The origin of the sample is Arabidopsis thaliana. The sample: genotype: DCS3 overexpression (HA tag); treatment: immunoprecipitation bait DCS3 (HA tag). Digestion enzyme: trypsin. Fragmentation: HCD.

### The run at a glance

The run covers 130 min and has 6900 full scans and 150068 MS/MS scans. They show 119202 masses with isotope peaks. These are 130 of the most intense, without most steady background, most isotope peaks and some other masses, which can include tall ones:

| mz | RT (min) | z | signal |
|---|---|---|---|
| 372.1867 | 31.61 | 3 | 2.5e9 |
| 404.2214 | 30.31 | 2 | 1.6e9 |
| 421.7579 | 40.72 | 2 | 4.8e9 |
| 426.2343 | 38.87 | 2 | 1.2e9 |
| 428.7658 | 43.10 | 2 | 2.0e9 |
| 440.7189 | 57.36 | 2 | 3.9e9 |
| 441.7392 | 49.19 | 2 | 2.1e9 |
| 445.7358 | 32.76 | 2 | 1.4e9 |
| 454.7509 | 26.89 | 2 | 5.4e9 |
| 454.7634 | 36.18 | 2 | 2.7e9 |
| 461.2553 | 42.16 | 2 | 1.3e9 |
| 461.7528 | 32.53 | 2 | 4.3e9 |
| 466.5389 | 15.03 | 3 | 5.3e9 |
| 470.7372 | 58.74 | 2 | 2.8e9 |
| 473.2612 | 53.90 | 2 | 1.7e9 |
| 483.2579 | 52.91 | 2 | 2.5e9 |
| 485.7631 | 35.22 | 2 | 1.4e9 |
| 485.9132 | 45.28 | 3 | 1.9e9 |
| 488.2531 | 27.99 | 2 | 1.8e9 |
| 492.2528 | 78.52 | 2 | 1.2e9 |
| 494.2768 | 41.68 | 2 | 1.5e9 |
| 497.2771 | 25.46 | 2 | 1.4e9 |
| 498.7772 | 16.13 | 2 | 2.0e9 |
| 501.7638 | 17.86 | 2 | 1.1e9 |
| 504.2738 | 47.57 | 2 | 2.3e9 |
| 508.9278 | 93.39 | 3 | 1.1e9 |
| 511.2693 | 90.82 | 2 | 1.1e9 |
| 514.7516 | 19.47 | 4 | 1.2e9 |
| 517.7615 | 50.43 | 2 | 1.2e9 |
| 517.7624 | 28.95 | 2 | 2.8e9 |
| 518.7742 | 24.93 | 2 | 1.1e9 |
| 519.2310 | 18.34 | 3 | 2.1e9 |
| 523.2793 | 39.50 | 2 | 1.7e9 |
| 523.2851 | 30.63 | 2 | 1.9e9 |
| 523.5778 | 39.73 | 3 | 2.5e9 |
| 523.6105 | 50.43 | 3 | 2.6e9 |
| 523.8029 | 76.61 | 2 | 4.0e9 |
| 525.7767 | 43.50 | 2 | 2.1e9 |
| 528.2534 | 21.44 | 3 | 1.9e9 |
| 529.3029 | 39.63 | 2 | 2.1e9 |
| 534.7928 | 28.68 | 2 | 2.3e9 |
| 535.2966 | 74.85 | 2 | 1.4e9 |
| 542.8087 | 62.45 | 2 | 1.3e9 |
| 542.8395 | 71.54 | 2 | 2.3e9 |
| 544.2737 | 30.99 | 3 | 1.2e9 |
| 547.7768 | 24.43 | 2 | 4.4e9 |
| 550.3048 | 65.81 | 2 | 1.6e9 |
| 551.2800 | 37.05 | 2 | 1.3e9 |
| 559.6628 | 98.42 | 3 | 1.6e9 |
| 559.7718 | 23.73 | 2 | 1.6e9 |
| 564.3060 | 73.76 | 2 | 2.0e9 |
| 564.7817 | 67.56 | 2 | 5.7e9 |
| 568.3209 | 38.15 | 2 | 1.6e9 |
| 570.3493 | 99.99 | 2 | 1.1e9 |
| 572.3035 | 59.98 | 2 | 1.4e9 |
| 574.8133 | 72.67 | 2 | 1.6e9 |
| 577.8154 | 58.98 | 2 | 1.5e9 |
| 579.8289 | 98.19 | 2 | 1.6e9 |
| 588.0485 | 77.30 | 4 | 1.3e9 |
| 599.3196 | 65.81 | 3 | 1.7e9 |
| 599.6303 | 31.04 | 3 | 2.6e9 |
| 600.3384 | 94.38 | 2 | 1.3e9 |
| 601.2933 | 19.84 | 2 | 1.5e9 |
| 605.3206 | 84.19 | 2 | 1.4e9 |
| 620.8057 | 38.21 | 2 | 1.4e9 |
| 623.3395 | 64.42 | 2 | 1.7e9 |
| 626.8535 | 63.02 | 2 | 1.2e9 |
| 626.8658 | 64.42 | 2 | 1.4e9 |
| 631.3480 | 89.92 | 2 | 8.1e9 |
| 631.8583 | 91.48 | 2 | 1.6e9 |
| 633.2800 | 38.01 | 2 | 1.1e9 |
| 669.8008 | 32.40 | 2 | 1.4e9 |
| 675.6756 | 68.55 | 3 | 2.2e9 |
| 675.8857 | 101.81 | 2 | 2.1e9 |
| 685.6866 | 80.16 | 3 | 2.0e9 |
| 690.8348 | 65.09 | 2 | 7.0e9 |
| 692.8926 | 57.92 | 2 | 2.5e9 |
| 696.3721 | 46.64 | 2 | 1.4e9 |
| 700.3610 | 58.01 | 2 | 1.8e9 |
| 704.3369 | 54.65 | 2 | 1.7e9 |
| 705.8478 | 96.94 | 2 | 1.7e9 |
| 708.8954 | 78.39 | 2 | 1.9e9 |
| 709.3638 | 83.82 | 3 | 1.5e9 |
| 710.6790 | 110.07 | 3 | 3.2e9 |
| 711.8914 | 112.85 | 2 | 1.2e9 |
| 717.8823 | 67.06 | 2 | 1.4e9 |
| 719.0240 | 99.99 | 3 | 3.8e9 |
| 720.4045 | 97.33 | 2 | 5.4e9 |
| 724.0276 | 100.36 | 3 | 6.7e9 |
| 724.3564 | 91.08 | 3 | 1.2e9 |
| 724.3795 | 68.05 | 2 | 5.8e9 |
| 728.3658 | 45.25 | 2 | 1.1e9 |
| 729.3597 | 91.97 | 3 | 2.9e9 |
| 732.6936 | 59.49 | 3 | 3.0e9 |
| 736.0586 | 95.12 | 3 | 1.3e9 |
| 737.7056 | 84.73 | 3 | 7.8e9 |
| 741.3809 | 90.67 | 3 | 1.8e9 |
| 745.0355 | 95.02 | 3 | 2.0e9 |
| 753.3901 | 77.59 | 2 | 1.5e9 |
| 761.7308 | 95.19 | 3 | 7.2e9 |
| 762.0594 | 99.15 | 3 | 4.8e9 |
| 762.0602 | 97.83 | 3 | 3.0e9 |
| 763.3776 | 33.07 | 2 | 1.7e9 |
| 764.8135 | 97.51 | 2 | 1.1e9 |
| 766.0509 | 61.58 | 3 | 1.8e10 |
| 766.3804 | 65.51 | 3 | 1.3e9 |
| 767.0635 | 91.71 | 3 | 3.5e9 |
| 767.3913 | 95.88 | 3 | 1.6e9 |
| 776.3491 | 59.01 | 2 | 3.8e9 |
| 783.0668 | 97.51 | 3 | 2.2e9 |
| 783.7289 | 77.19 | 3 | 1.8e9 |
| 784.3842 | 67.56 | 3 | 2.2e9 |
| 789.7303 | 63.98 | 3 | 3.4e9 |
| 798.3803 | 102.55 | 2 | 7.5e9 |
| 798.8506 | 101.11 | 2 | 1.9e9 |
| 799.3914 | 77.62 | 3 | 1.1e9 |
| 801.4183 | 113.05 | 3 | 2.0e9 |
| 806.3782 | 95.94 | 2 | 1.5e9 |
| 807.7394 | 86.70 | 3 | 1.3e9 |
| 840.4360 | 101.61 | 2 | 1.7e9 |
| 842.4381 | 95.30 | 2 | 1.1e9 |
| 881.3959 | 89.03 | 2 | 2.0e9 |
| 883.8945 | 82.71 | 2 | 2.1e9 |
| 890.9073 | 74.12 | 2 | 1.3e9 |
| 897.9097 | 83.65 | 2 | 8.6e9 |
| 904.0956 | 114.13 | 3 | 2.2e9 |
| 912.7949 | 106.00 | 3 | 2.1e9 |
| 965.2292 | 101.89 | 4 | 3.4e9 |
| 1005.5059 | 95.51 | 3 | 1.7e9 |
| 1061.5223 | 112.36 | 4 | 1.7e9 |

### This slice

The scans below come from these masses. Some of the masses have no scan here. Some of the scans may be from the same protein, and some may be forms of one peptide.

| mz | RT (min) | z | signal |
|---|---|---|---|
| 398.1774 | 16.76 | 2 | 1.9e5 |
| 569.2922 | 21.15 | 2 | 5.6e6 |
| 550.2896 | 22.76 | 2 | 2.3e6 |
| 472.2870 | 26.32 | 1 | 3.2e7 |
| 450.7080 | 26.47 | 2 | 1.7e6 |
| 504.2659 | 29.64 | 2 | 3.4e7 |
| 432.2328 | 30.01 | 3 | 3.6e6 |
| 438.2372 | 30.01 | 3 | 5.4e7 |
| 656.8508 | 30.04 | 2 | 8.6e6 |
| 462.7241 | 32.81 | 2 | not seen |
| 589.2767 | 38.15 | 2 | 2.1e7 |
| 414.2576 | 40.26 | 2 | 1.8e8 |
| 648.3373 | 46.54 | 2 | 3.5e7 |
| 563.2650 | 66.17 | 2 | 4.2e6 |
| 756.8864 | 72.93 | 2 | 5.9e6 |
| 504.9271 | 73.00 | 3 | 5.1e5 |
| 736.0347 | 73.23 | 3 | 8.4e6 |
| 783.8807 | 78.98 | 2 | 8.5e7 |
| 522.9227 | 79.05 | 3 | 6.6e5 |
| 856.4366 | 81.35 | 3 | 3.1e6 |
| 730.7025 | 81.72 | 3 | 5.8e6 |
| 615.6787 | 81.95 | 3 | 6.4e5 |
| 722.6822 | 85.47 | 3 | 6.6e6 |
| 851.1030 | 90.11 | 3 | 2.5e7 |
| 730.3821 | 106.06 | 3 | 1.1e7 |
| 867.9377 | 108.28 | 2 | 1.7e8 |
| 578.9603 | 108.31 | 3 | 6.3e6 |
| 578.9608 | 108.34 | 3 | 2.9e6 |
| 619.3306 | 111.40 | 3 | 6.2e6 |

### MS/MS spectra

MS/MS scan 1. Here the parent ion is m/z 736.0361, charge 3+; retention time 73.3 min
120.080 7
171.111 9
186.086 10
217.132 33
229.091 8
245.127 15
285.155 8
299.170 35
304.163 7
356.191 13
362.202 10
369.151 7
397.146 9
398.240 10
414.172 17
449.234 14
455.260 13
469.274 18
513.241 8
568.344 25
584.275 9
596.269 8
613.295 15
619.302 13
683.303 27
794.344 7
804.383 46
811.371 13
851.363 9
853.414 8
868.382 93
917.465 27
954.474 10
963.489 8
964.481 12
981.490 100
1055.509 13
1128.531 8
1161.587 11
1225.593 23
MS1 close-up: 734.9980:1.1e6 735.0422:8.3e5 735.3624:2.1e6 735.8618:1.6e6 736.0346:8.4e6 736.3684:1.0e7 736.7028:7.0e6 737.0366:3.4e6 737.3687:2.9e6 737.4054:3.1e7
Proposed peptide: IGQVAVGGAGGNPFLGQSM[+15.9949]SSQK [confident, 99%]
From: ATP-dependent zinc metalloprotease FTSH 5, chloroplastic (FTSH5, Q9FH02)
Assigned peaks: imm. F 120.080 | b2 171.111 | int GQ 186.086 | int PF-CO 217.132 | int GGN 229.091 | int PF 245.127 | int GQV 285.155 | b3 299.170 | int GQVA 356.191 | y3 362.202 | b4 398.240 | y4 449.234 | b5 469.274 | b6 568.344 | y5 596.269 | y11 2+ 613.295 | y6-CH4SO 619.302 | y6 683.303 | y7-NH3 794.344 | y8-CH4SO 804.383 | y8-NH3 851.363 | y8 868.382 | y9-CH4SO 917.465 | y20 2+ 954.474 | b12-H2O 963.489 | b12-NH3 964.481 | y10 1128.531 | y11-CH4SO 1161.587 | y11 1225.593

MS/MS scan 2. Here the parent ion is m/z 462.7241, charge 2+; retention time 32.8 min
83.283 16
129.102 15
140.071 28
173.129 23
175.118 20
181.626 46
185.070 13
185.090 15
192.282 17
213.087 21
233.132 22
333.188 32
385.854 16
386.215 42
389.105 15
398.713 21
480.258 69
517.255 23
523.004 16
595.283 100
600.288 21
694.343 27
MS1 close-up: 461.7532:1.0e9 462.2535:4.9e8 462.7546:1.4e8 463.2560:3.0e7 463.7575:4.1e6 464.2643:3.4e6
Proposed peptide: ETVDFSAR [fairly confident, 95%]
From: ABC transporter G family member 37 (ABCG37, Q9LFH0)
Assigned peaks: y1 175.118 | b2-H2O 213.087 | y3 333.188 | y4 480.258 | y5 595.283 | y6 694.343

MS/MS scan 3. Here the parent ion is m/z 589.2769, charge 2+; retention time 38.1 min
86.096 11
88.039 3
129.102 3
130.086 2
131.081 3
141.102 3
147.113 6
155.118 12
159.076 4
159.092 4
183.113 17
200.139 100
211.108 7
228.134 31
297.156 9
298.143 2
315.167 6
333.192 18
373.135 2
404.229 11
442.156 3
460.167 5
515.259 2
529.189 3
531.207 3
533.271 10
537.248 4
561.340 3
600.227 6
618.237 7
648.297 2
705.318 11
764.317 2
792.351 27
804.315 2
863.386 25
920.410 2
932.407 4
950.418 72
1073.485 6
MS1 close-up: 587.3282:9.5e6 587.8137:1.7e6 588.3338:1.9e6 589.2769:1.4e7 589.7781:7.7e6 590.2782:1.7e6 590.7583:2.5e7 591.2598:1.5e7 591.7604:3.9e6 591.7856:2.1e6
Proposed peptide: NLSASGDEAWK [confident, 99%]
From: Transportin-1 (TRN1, Q8H0U4)
Assigned peaks: imm. L/I 86.096 | imm. D 88.039 | y1-H2O 129.102 | y1-NH3 130.086 | int SA-CO 131.081 | y1 147.113 | int SA 159.076 | imm. W 159.092 | a2 200.139 | b2-NH3 211.108 | b2 228.134 | b3-H2O 297.156 | b3-NH3 298.143 | b3 315.167 | y2 333.192 | int GDEA 373.135 | y3 404.229 | y4-H2O 515.259 | y4 533.271 | y5 648.297 | y6 705.318 | y7 792.351 | y8 863.386 | y9-H2O 932.407 | y9 950.418

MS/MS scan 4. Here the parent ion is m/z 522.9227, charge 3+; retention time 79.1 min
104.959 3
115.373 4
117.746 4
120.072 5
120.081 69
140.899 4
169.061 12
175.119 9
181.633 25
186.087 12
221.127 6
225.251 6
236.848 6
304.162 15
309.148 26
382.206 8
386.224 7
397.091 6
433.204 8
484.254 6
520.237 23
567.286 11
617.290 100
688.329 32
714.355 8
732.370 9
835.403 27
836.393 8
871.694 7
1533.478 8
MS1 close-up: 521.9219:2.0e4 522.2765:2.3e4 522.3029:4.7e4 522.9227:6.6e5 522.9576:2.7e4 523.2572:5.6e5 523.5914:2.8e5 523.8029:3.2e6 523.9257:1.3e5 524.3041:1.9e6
Proposed peptide: GQAGGLTFFAPSEER [confident, 99%]
From: ATP-dependent zinc metalloprotease FTSH 5, chloroplastic (FTSH5, Q9FH02) (or a close relative)
Assigned peaks: imm. F 120.081 | b2-NH3 169.061 | y1 175.119 | b2 186.087 | y2 304.162 | y5 2+ 309.148 | y3 433.204 | b6 484.254 | y4 520.237 | b7-H2O 567.286 | y5 617.290 | y6 688.329 | b8-H2O 714.355 | b8 732.370 | y7 835.403

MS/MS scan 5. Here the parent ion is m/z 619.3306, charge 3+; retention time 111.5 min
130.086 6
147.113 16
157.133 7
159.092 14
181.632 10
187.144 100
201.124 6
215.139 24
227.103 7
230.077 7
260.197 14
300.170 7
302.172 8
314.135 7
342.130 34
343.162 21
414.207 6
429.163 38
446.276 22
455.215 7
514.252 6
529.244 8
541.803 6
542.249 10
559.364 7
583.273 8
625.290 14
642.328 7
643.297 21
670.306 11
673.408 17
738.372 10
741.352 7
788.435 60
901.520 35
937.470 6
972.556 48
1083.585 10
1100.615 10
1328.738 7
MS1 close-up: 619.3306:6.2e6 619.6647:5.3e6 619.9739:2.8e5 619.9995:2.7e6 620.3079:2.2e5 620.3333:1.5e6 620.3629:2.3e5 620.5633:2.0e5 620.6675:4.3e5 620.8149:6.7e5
Proposed peptide: TISPEDLQAIDNLWIK [confident, 99%]
From: Tetrapyrrole-binding protein, chloroplastic (GUN4, Q9LX31)
Assigned peaks: y1-NH3 130.086 | y1 147.113 | imm. W 159.092 | a2 187.144 | int IS 201.124 | b2 215.139 | int PE 227.103 | int DN 230.077 | y2 260.197 | int LW 300.170 | b3 302.172 | int SPE 314.135 | int PED 342.130 | int IDN 343.162 | int SPED 429.163 | y3 446.276 | int PEDL 455.215 | int DNLW 529.244 | y9-H2O 2+ 541.803 | y4 559.364 | int PEDLQ 583.273 | b6-H2O 625.290 | b6 643.297 | y5 673.408 | b7-H2O 738.372 | y6 788.435 | y7 901.520 | b9-H2O 937.470 | y8 972.556 | y9-NH3 1083.585 | y9 1100.615 | y11 1328.738

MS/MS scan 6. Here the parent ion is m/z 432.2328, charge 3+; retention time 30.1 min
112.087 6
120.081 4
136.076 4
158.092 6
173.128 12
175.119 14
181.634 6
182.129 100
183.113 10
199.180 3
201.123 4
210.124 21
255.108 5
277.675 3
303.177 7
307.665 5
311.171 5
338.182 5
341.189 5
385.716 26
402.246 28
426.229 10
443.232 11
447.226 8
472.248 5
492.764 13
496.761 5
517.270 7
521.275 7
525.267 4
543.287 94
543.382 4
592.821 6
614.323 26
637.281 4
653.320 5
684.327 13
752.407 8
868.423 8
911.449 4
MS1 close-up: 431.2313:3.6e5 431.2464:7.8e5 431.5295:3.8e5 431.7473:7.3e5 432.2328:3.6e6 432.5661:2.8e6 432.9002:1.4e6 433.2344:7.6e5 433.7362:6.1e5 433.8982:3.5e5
Proposed peptide: not identified

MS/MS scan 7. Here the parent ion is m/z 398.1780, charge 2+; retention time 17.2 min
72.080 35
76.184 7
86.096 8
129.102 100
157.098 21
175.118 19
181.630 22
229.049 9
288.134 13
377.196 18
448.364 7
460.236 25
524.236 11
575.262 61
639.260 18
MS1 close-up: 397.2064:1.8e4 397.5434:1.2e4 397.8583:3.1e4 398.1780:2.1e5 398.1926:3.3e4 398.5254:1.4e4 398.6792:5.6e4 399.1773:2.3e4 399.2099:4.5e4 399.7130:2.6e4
Proposed peptide: VGMDSMR [fairly confident, 85%]
From: BTB/POZ domain-containing protein At1g30440 (At1g30440, Q9S9Q9)
Assigned peaks: imm. V 72.080 | a2 129.102 | b2 157.098 | y1 175.118 | b3 288.134 | y5 639.260

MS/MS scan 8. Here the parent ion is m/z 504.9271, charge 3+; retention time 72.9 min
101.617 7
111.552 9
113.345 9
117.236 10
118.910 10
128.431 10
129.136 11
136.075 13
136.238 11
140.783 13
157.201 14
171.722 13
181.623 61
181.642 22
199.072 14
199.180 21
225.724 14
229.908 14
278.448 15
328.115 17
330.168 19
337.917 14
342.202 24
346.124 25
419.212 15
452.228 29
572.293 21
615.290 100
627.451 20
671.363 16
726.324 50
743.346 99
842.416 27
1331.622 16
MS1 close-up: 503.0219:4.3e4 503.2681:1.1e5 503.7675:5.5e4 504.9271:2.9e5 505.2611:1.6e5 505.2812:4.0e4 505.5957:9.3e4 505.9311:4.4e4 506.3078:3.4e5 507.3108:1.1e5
Proposed peptide: LLDTEVVQYNYR [confident, 99%]
From: Tetrapyrrole-binding protein, chloroplastic (GUN4, Q9LX31)
Assigned peaks: imm. Y 136.075 | a2 199.180 | int DTE-H2O 328.115 | int LDT 330.168 | b3 342.202 | int DTE 346.124 | y3 452.228 | b5 572.293 | y4 615.290 | b6 671.363 | y5-NH3 726.324 | y5 743.346 | y6 842.416

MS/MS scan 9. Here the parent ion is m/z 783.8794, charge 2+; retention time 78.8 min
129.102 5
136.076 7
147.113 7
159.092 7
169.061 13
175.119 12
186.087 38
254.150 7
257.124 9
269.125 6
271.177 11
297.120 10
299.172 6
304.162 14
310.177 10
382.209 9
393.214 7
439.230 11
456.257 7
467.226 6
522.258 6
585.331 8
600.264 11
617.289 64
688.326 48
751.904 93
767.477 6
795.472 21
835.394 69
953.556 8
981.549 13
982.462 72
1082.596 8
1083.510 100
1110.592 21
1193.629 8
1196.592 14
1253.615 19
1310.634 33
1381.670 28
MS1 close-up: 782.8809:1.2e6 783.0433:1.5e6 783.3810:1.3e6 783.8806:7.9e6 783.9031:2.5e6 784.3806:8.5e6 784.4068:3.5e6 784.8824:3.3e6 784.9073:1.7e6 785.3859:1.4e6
The same neutral mass as scan 4, in a different charge state and at about the same time. Recurring here: that scan's b2, y1, y2, y5, y6 and y7.
Proposed peptide: GQAGGLTFFAPSEER [confident, 99%]
From: ATP-dependent zinc metalloprotease FTSH 5, chloroplastic (FTSH5, Q9FH02) (or a close relative)
Assigned peaks: b2-NH3 169.061 | y1 175.119 | b2 186.087 | b3 257.124 | b4-NH3 297.120 | int AGGL 299.172 | y2 304.162 | b6-NH3 467.226 | y5-NH3 600.264 | y5 617.289 | y6 688.326 | y7 835.394 | y8 982.462 | y9 1083.510 | y10 1196.592 | y11 1253.615 | y12 1310.634 | y13 1381.670

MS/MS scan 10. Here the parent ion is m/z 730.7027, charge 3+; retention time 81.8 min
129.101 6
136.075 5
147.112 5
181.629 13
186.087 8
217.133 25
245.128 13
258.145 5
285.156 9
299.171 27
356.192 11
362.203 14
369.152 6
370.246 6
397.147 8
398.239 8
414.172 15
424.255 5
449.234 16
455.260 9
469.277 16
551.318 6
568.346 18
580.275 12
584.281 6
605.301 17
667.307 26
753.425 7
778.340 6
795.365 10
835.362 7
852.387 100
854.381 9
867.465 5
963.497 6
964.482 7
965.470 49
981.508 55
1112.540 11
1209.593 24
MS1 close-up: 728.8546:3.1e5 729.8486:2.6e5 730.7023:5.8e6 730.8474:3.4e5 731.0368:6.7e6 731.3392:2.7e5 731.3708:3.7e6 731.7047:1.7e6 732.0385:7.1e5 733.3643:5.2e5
Against scan 1, this peptide measures about 16.00 Da lighter. Shared peaks include that scan's b3, b4, b5, b6, y3 and y4. Shifted by that mass: scan 1's y5 to 580.275, y6 to 667.307, y8 to 852.387, y10 to 1112.540, y11 to 1209.593.
Proposed peptide: IGQVAVGGAGGNPFLGQSMSSQK [confident, 99%]
From: ATP-dependent zinc metalloprotease FTSH 5, chloroplastic (FTSH5, Q9FH02)
Assigned peaks: y1-H2O 129.101 | y1 147.112 | int GQ 186.087 | int PF-CO 217.133 | int PF 245.128 | y2-NH3 258.145 | int GQV 285.156 | b3 299.171 | int GQVA 356.192 | y3 362.203 | a4 370.246 | b4 398.239 | y4 449.234 | b5 469.277 | b6-NH3 551.318 | b6 568.346 | y5 580.275 | y11 2+ 605.301 | y6 667.307 | b9 753.425 | y7-NH3 778.340 | y7 795.365 | y8-NH3 835.362 | y8 852.387 | b11 867.465 | b12-H2O 963.497 | b12-NH3 964.482 | y9 965.470 | b12 981.508 | y10 1112.540 | y11 1209.593

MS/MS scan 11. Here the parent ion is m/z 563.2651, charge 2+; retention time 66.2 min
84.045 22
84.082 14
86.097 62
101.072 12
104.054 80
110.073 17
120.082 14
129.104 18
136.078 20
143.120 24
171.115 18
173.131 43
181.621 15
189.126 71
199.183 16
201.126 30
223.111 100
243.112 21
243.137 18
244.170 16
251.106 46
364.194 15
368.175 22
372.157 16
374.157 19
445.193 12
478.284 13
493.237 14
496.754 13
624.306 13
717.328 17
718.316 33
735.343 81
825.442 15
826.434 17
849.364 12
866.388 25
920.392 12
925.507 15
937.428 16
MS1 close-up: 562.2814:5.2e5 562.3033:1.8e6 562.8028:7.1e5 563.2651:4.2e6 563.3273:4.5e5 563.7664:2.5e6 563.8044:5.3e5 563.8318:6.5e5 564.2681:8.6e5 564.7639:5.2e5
Proposed peptide: SYLENQMAVA [confident, 99%]
From: ATP-dependent zinc metalloprotease FTSH 5, chloroplastic (FTSH5, Q9FH02) (or a close relative)
Assigned peaks: imm. E-H2O 84.045 | imm. L/I 86.097 | imm. Q 101.072 | imm. M 104.054 | imm. Y 136.078 | y2-H2O 171.115 | y2 189.126 | a2 223.111 | int NQ 243.112 | int LE 243.137 | b2 251.106 | b3 364.194 | int ENQ 372.157 | int NQM 374.157 | int NQMA 445.193 | b4 493.237 | b6-H2O 717.328 | b6-NH3 718.316 | b6 735.343 | b7-NH3 849.364 | b7 866.388 | b8-NH3 920.392 | b8 937.428

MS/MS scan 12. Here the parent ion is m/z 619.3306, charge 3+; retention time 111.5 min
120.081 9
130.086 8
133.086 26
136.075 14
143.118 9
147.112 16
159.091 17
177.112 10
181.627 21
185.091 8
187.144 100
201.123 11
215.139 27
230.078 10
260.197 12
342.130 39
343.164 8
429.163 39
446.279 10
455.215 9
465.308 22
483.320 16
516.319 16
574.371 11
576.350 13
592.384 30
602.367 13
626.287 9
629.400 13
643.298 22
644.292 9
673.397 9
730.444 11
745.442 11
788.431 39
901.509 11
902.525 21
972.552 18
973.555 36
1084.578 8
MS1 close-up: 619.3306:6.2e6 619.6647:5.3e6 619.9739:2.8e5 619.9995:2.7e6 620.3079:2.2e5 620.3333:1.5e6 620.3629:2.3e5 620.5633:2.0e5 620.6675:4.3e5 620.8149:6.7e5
Same precursor as scan 5 and at about the same time. The peaks in common include scan 5's b6, y1, y2, y3, y5, y6, y7 and y8.
Proposed peptide: TISPEDLQAIDNLWIK [confident, 99%]
From: Tetrapyrrole-binding protein, chloroplastic (GUN4, Q9LX31)
Assigned peaks: y1-NH3 130.086 | y1 147.112 | imm. W 159.091 | a2 187.144 | b2 215.139 | y2 260.197 | int PED 342.130 | int SPED 429.163 | y3 446.279 | int PEDL 455.215 | b6 643.298 | y5 673.397 | y6 788.431 | y7 901.509 | y8 972.552

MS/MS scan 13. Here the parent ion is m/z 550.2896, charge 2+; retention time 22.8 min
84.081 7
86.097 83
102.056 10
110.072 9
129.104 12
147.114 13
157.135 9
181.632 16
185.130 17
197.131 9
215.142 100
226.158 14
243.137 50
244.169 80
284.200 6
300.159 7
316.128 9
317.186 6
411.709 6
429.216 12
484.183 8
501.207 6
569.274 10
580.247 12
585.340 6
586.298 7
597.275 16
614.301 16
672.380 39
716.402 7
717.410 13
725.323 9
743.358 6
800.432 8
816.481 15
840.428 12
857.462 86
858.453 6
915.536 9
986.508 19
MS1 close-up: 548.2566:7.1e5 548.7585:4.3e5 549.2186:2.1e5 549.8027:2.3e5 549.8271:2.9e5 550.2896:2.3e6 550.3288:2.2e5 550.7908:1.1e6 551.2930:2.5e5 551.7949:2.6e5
Proposed peptide: LEGQSNNIPK [confident, 99%]
From: Peroxisomal membrane protein PEX14 (PEX14, Q9FXT6)
Assigned peaks: imm. K-NH3 84.081 | imm. L/I 86.097 | imm. E 102.056 | y1-H2O 129.104 | y1 147.114 | a2 215.142 | y2-H2O 226.158 | b2 243.137 | y2 244.169 | b3 300.159 | int SNN 316.128 | int SNNI 429.216 | y5 585.340 | y6 672.380 | b7-H2O 725.323 | y7 800.432 | y8-NH3 840.428 | y8 857.462 | y9 986.508

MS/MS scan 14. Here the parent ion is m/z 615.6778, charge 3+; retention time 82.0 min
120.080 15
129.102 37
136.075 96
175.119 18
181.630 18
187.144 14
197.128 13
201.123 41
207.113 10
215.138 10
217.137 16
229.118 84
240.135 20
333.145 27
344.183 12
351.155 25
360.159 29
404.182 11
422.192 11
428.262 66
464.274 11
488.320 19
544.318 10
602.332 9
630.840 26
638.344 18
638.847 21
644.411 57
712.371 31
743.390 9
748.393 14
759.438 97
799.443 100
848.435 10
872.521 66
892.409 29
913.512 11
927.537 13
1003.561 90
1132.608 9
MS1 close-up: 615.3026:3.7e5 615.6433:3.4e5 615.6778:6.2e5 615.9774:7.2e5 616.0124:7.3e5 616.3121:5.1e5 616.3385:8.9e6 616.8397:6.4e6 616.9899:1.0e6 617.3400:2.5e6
Proposed peptide: ITEIIPQHGISIDPGVR [fairly confident, 90%]
From: Uncharacterized protein F14F8_60 (F14F8_60, Q9LFV8)
Assigned peaks: y1 175.119 | a2 187.144 | b2-H2O 197.128 | b2 215.138 | b3 344.183 | y4 428.262 | y12 2+ 638.344 | y12 2+ isotope 638.847 | y9 913.512
Apparently also in the isolation window: VEMLDGVTIVR/2 at m/z 616.34, with b2 229.118 | b3 360.159 | y4 488.320 | y6 644.411 | y7 759.438 | y8 872.521 | y9 1003.561 | y10 1132.608

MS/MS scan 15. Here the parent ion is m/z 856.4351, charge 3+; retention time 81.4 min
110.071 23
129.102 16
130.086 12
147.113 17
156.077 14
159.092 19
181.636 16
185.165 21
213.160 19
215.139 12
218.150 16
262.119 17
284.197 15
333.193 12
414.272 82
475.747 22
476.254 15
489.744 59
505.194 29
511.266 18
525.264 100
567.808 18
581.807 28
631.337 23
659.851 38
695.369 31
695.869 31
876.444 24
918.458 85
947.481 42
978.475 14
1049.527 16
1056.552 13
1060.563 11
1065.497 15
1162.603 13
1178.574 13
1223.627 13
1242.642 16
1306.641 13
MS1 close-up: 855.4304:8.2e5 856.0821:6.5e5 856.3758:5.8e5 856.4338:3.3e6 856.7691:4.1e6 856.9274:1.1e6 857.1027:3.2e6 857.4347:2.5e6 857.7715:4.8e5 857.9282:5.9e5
Proposed peptide: LVAYHEAGHALVGALM[+15.9949]PEYDPVAK [confident, 99%]
From: ATP-dependent zinc metalloprotease FTSH 5, chloroplastic (FTSH5, Q9FH02) (or a close relative)
Assigned peaks: imm. H 110.071 | y1-H2O 129.102 | y1-NH3 130.086 | y1 147.113 | a2 185.165 | b2 213.160 | y2 218.150 | b3 284.197 | y4 414.272 | b9 2+ 489.744 | int PEYD 505.194 | b10 2+ 525.264 | b11 2+ 581.807 | b12 2+ 631.337 | b13 2+ 659.851 | b14 2+ 695.369 | b14 2+ isotope 695.869 | y8 918.458 | b9 978.475 | b10 1049.527 | y9 1065.497 | b11 1162.603 | y10 1178.574 | y12-CH4SO 1242.642 | y12 1306.641

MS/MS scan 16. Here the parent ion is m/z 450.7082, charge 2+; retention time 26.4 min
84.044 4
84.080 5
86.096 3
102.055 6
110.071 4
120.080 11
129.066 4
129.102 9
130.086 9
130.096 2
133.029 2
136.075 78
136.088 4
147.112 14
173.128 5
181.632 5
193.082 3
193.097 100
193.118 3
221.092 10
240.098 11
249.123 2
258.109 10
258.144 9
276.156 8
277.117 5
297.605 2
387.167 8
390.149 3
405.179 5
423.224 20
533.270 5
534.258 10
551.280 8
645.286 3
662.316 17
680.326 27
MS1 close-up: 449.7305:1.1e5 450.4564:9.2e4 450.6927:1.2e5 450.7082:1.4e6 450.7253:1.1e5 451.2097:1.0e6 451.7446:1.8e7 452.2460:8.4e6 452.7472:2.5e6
Proposed peptide: GYEQFEK [fairly confident, 90%]
From: Transportin-1 (TRN1, Q8H0U4)
Assigned peaks: imm. E-H2O 84.044 | imm. K-NH3 84.080 | imm. E 102.055 | imm. F 120.080 | y1-H2O 129.102 | y1-NH3 130.086 | imm. Y 136.075 | y1 147.112 | a2 193.097 | b2 221.092 | int EQ-H2O 240.098 | int FE-CO 249.123 | int EQ 258.109 | y2-H2O 258.144 | y2 276.156 | int FE 277.117 | int EQF-H2O 387.167 | int EQF 405.179 | y3 423.224 | y4-H2O 533.270 | y4-NH3 534.258 | y4 551.280 | y5-H2O 662.316 | y5 680.326

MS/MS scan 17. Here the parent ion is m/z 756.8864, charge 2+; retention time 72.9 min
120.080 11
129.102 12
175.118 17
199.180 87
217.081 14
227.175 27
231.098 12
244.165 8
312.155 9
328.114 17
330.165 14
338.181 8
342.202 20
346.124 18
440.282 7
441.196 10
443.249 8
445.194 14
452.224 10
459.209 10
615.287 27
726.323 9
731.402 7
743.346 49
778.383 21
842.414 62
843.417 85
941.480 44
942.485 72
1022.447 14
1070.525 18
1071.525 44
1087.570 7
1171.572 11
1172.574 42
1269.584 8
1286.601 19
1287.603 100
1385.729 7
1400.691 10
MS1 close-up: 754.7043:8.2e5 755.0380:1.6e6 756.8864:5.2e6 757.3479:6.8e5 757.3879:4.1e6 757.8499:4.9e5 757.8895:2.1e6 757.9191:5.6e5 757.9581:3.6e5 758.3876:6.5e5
Same neutral mass as scan 8, in a different charge state and at about the same time. The peaks in common include that scan's b3, y3, y4, y5 and y6.
Proposed peptide: LLDTEVVQYNYR [confident, 99%]
From: Tetrapyrrole-binding protein, chloroplastic (GUN4, Q9LX31)
Assigned peaks: y1 175.118 | a2 199.180 | int DT 217.081 | b2 227.175 | int TE 231.098 | int LDT-H2O 312.155 | int DTE-H2O 328.114 | int LDT 330.165 | y2 338.181 | b3 342.202 | int DTE 346.124 | b4 443.249 | int DTEV 445.194 | y3 452.224 | int LDTE 459.209 | y4 615.287 | y5-NH3 726.323 | y5 743.346 | y6 842.414 | y7 941.480 | y8 1070.525 | y9 1171.572 | y10 1286.601

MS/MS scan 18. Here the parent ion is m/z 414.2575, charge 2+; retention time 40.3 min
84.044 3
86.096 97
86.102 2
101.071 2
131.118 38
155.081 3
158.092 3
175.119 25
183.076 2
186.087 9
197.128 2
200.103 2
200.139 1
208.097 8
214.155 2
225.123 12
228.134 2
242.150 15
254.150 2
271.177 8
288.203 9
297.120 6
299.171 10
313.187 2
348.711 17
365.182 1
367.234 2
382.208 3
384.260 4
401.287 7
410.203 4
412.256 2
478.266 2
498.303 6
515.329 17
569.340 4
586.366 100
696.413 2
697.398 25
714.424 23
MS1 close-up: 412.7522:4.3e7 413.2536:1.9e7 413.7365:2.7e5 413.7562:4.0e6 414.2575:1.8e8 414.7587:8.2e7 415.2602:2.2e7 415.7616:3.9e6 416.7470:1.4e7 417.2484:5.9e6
Proposed peptide: AGLANLLR [fairly confident, 95%]
From: Uncharacterized protein At2g06180 (At2g06180, Q9ZQ10)
Assigned peaks: imm. L/I 86.096 | a2 101.071 | y1-NH3 158.092 | y1 175.119 | int AN 186.087 | int NL-CO 200.139 | a3 214.155 | int NL 228.134 | b3 242.150 | y2-NH3 271.177 | y2 288.203 | int LAN 299.171 | b4 313.187 | y3-NH3 384.260 | y3 401.287 | b5-NH3 410.203 | int LANL 412.256 | y4-NH3 498.303 | y4 515.329 | y5-NH3 569.340 | y5 586.366

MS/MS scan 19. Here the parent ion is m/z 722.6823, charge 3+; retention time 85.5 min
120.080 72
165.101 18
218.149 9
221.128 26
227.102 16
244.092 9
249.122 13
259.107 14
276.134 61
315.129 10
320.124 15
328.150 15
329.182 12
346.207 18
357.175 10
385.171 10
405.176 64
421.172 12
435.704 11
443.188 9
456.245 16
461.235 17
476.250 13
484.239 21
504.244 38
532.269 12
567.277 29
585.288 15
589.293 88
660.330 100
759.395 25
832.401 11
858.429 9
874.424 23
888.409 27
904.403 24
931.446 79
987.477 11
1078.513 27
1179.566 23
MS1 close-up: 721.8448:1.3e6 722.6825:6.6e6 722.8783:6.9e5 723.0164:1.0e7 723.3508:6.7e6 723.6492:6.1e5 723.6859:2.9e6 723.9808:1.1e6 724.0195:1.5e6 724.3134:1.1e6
Proposed peptide: FQEVPETGVTFGDVAGADQAK [confident, 99%]
From: ATP-dependent zinc metalloprotease FTSH 5, chloroplastic (FTSH5, Q9FH02)
Assigned peaks: imm. F 120.080 | y2 218.149 | int TF-CO 221.128 | int PE 227.102 | int DQ 244.092 | int TF 249.122 | b2-NH3 259.107 | b2 276.134 | int ADQ 315.129 | int FGD 320.124 | int PET 328.150 | y3-NH3 329.182 | y3 346.207 | int QEV 357.175 | int PETG 385.171 | b3 405.176 | int TFGD 421.172 | y4 461.235 | a4 476.250 | int PETGV 484.239 | b4 504.244 | y5 532.269 | int PETGVT 585.288 | y6 589.293 | y7 660.330 | y8 759.395 | y9 874.424 | b8 888.409 | y10 931.446 | b9 987.477 | y11 1078.513 | y12 1179.566

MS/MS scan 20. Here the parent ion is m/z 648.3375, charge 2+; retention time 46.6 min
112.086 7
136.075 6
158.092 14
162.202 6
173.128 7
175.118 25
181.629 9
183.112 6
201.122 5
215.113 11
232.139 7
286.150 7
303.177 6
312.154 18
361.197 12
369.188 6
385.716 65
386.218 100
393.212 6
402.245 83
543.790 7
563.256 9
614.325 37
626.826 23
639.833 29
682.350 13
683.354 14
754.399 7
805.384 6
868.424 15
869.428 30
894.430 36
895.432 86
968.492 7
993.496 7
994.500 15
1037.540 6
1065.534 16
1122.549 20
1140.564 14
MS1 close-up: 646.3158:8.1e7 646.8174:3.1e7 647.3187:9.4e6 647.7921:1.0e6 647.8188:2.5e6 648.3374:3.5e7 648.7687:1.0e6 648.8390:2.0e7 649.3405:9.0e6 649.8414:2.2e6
Proposed peptide: [-17.0265]-QVTVDRPDVAGR [confident, 99%]
From: ATP-dependent zinc metalloprotease FTSH 5, chloroplastic (FTSH5, Q9FH02) (or a close relative)
Assigned peaks: imm. R-NH3 112.086 | y1-NH3 158.092 | int VT-CO 173.128 | y1 175.118 | a2 183.112 | int VT 201.122 | y2-NH3 215.113 | y2 232.139 | y3-NH3 286.150 | y3 303.177 | b3 312.154 | int DRP 369.188 | y7 2+ 385.716 | b4-H2O 393.212 | y4 402.245 | y6 614.325 | b6 682.350 | y8-NH3 868.424 | b8 894.430 | b9 993.496

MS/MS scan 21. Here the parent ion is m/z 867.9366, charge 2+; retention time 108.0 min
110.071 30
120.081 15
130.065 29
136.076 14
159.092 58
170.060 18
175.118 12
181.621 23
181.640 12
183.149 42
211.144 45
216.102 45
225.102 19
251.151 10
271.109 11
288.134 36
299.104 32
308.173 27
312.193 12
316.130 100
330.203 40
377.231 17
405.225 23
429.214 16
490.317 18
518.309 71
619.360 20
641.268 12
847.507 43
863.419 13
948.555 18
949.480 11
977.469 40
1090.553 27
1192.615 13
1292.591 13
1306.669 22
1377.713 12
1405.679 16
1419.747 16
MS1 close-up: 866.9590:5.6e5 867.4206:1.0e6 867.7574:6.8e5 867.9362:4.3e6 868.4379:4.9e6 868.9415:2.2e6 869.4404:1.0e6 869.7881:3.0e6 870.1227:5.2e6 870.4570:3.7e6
Proposed peptide: WELNDETPLGHLPLT [confident, 99%]
From: Tetrapyrrole-binding protein, chloroplastic (GUN4, Q9LX31)
Assigned peaks: imm. H 110.071 | imm. W 159.092 | int PL-CO 183.149 | int PL 211.144 | int HL 251.151 | a2 288.134 | int LGH 308.173 | y3-H2O 312.193 | b2 316.130 | y3 330.203 | int PLGH 405.225 | b3 429.214 | int PLGHL 518.309 | y6-H2O 619.360 | y8 847.507 | y9 948.555 | y11 1192.615 | b11 1292.591 | y12 1306.669 | b12 1405.679 | y13 1419.747

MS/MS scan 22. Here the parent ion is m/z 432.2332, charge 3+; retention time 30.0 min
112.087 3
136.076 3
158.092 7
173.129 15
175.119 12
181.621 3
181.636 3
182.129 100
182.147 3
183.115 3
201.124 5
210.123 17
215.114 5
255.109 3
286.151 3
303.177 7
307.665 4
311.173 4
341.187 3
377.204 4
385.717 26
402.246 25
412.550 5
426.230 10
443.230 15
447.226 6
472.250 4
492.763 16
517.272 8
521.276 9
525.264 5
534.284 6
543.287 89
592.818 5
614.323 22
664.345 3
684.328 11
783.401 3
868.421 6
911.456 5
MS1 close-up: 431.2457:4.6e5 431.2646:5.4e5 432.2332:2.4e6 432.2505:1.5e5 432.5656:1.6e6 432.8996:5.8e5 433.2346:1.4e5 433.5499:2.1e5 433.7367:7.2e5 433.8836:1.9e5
Proposed peptide: no confident match

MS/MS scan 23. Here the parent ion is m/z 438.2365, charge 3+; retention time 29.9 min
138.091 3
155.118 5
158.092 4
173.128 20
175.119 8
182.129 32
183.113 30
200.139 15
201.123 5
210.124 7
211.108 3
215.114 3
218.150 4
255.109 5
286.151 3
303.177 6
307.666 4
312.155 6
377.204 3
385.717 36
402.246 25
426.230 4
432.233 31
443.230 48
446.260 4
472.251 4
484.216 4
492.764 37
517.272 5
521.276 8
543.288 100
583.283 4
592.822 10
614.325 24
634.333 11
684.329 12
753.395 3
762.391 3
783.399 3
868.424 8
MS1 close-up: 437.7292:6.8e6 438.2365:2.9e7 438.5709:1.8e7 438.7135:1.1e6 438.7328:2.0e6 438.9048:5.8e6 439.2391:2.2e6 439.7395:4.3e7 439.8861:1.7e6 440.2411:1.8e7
Relative to scan 20, this peptide measures about 17.03 Da heavier. Shared peaks include that scan's y1, y3, y4, y6 and y7 2+.
Proposed peptide: QVTVDRPDVAGR [confident, 99%]
From: ATP-dependent zinc metalloprotease FTSH 5, chloroplastic (FTSH5, Q9FH02) (or a close relative)
Assigned peaks: y1-NH3 158.092 | int VT-CO 173.128 | y1 175.119 | int VT-H2O 183.113 | a2 200.139 | int VT 201.123 | b2-H2O 210.124 | b2-NH3 211.108 | y2-NH3 215.114 | y3-NH3 286.151 | y3 303.177 | y6 2+ 307.666 | b3-NH3 312.155 | y7-NH3 2+ 377.204 | y7 2+ 385.717 | y4 402.246 | p-H2O 3+ 432.233 | y8 2+ 443.230 | int TVDR 472.251 | int DRPD 484.216 | y9 2+ 492.764 | y5 517.272 | y11 2+ 592.822 | y6 614.325 | y7-NH3 753.395 | y8-NH3 868.424

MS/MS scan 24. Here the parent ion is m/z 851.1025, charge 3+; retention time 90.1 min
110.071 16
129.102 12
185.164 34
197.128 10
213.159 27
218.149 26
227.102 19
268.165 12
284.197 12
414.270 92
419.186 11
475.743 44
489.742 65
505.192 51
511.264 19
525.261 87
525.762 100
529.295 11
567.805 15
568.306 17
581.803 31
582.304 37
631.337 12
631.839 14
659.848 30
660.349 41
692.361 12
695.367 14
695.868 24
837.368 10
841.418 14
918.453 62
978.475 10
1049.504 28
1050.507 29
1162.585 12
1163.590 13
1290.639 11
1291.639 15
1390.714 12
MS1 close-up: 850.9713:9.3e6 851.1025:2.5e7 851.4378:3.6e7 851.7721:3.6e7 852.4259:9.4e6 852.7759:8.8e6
Compared with scan 15, this peptide measures about 16.00 Da lighter. Shared peaks include scan 15's b10 2+, b11 2+, b12 2+, b13 2+, b14 2+, y2, y4 and y8. Shifted by that mass: scan 15's y12 to 1290.639.
Proposed peptide: LVAYHEAGHALVGALMPEYDPVAK [confident, 98%]
From: ATP-dependent zinc metalloprotease FTSH 5, chloroplastic (FTSH5, Q9FH02) (or a close relative)
Assigned peaks: imm. H 110.071 | y1-H2O 129.102 | a2 185.164 | int PV 197.128 | b2 213.159 | y2 218.149 | int PE 227.102 | int PVA 268.165 | b3 284.197 | y4 414.270 | b9 2+ 489.742 | int PEYD 505.192 | b10 2+ 525.261 | b10 2+ isotope 525.762 | y5 529.295 | b11 2+ 581.803 | b11 2+ isotope 582.304 | b12 2+ 631.337 | b12 2+ isotope 631.839 | b13 2+ 659.848 | b13 2+ isotope 660.349 | y6 692.361 | b14 2+ 695.367 | b8 841.418 | y8 918.453 | b9 978.475 | b10 1049.504 | b10 isotope 1050.507 | y12 1290.639 | y12 isotope 1291.639

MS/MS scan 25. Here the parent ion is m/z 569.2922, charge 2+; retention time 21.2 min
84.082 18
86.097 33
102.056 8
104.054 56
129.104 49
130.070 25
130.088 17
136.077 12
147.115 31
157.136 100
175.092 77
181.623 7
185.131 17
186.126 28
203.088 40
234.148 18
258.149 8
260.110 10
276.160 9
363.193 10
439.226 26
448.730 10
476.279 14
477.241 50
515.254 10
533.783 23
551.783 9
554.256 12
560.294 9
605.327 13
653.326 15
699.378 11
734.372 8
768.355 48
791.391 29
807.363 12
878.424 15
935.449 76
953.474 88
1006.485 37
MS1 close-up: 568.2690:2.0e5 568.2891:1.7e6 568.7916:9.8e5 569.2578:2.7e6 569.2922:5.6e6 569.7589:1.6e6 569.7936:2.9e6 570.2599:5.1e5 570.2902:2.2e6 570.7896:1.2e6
Proposed peptide: AIGKDVDYEK [confident, 99%]
From: ATP-dependent zinc metalloprotease FTSH 5, chloroplastic (FTSH5, Q9FH02)
Assigned peaks: imm. K-NH3 84.082 | imm. L/I 86.097 | imm. E 102.056 | y1-H2O 129.104 | y1-NH3 130.088 | imm. Y 136.077 | y1 147.115 | a2 157.136 | b2 185.131 | int GK 186.126 | y2-H2O 258.149 | y2 276.160 | y3 439.226 | y7 2+ 448.730 | y8 2+ 477.241 | y9 2+ 533.783 | y4 554.256 | p-H2O 2+ 560.294 | y5 653.326 | b7 699.378 | y6 768.355 | y8 953.474

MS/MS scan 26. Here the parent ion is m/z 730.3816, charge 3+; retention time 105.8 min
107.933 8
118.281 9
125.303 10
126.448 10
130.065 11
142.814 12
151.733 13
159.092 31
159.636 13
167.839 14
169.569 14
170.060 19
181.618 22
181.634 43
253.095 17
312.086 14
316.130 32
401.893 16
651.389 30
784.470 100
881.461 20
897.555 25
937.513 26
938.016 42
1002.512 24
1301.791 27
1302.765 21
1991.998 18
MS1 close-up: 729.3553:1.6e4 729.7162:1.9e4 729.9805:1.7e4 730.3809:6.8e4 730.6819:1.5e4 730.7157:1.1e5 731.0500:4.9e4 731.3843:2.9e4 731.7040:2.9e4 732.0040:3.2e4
Proposed peptide: WELNDETPLGHLPLTNALR [tentative, 60%]
From: Tetrapyrrole-binding protein, chloroplastic (GUN4, Q9LX31), if the peptide is right
Assigned peaks: imm. W 159.092 | b2 316.130 | y12 2+ 651.389 | y7 784.470 | y8 897.555 | y17 2+ 937.513 | y17 2+ isotope 938.016

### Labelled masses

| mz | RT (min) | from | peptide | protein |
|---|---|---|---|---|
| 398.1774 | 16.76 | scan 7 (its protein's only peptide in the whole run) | VGMDSMR | At1g30440 (rests on one peptide) |
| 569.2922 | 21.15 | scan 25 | AIGKDVDYEK | FTSH5 |
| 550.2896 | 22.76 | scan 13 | LEGQSNNIPK | PEX14 |
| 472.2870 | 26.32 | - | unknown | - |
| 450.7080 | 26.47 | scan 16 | GYEQFEK | TRN1 |
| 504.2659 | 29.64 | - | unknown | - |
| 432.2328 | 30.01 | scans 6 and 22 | unknown | - |
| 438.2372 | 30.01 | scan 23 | QVTVDRPDVAGR | FTSH5 (or a close relative) |
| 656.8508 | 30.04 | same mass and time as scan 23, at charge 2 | QVTVDRPDVAGR | FTSH5 (or a close relative) |
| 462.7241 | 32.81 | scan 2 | ETVDFSAR | ABCG37 |
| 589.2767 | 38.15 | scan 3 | NLSASGDEAWK | TRN1 |
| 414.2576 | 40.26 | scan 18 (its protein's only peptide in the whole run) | AGLANLLR | Uncharacterized protein At2g06180 (Q9ZQ10) (rests on one peptide) |
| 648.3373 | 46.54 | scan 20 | [-17.0265]-QVTVDRPDVAGR | FTSH5 (or a close relative) |
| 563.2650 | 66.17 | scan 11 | SYLENQMAVA | FTSH5 (or a close relative) |
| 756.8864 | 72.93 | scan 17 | LLDTEVVQYNYR | GUN4 |
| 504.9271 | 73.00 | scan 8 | LLDTEVVQYNYR | GUN4 |
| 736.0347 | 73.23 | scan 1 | IGQVAVGGAGGNPFLGQSM[+15.9949]SSQK | FTSH5 |
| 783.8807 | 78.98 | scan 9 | GQAGGLTFFAPSEER | FTSH5 (or a close relative) |
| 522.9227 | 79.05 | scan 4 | GQAGGLTFFAPSEER | FTSH5 (or a close relative) |
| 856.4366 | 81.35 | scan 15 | LVAYHEAGHALVGALM[+15.9949]PEYDPVAK | FTSH5 (or a close relative) |
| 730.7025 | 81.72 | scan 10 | IGQVAVGGAGGNPFLGQSMSSQK | FTSH5 |
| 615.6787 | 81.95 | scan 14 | ITEIIPQHGISIDPGVR | Uncharacterized protein F14F8_60 (Q9LFV8) |
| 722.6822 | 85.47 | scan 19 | FQEVPETGVTFGDVAGADQAK | FTSH5 |
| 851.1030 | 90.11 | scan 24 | LVAYHEAGHALVGALMPEYDPVAK | FTSH5 (or a close relative) |
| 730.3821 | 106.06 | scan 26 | WELNDETPLGHLPLTNALR (uncertain) | GUN4, if the peptide is right |
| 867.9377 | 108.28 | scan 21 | WELNDETPLGHLPLT | GUN4 |
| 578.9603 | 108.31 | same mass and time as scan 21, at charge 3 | WELNDETPLGHLPLT | GUN4 |
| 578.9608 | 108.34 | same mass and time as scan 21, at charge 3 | WELNDETPLGHLPLT | GUN4 |
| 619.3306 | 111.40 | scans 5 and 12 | TISPEDLQAIDNLWIK | GUN4 |

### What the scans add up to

- Scans 1, 4, 9, 10, 11, 15, 19, 20, 23, 24 and 25: 7 peptides of ATP-dependent zinc metalloprotease FTSH 5, chloroplastic (FTSH5, Q9FH02). These scans cover residues 239-259, 414-425, 437-446, 508-531, 538-552, 561-570 and 614-636 of its 704 residues. 4 of the peptides could also come from a close relative.
- Scans 3 and 16: 2 peptides of Transportin-1 (TRN1, Q8H0U4). These scans cover residues 398-408 and 474-480 of its 891 residues.
- Scans 5, 8, 12, 17 and 21: 3 peptides of Tetrapyrrole-binding protein, chloroplastic (GUN4, Q9LX31). These scans cover residues 125-140, 174-185 and 193-207 of its 265 residues. Scan 26 may belong here too.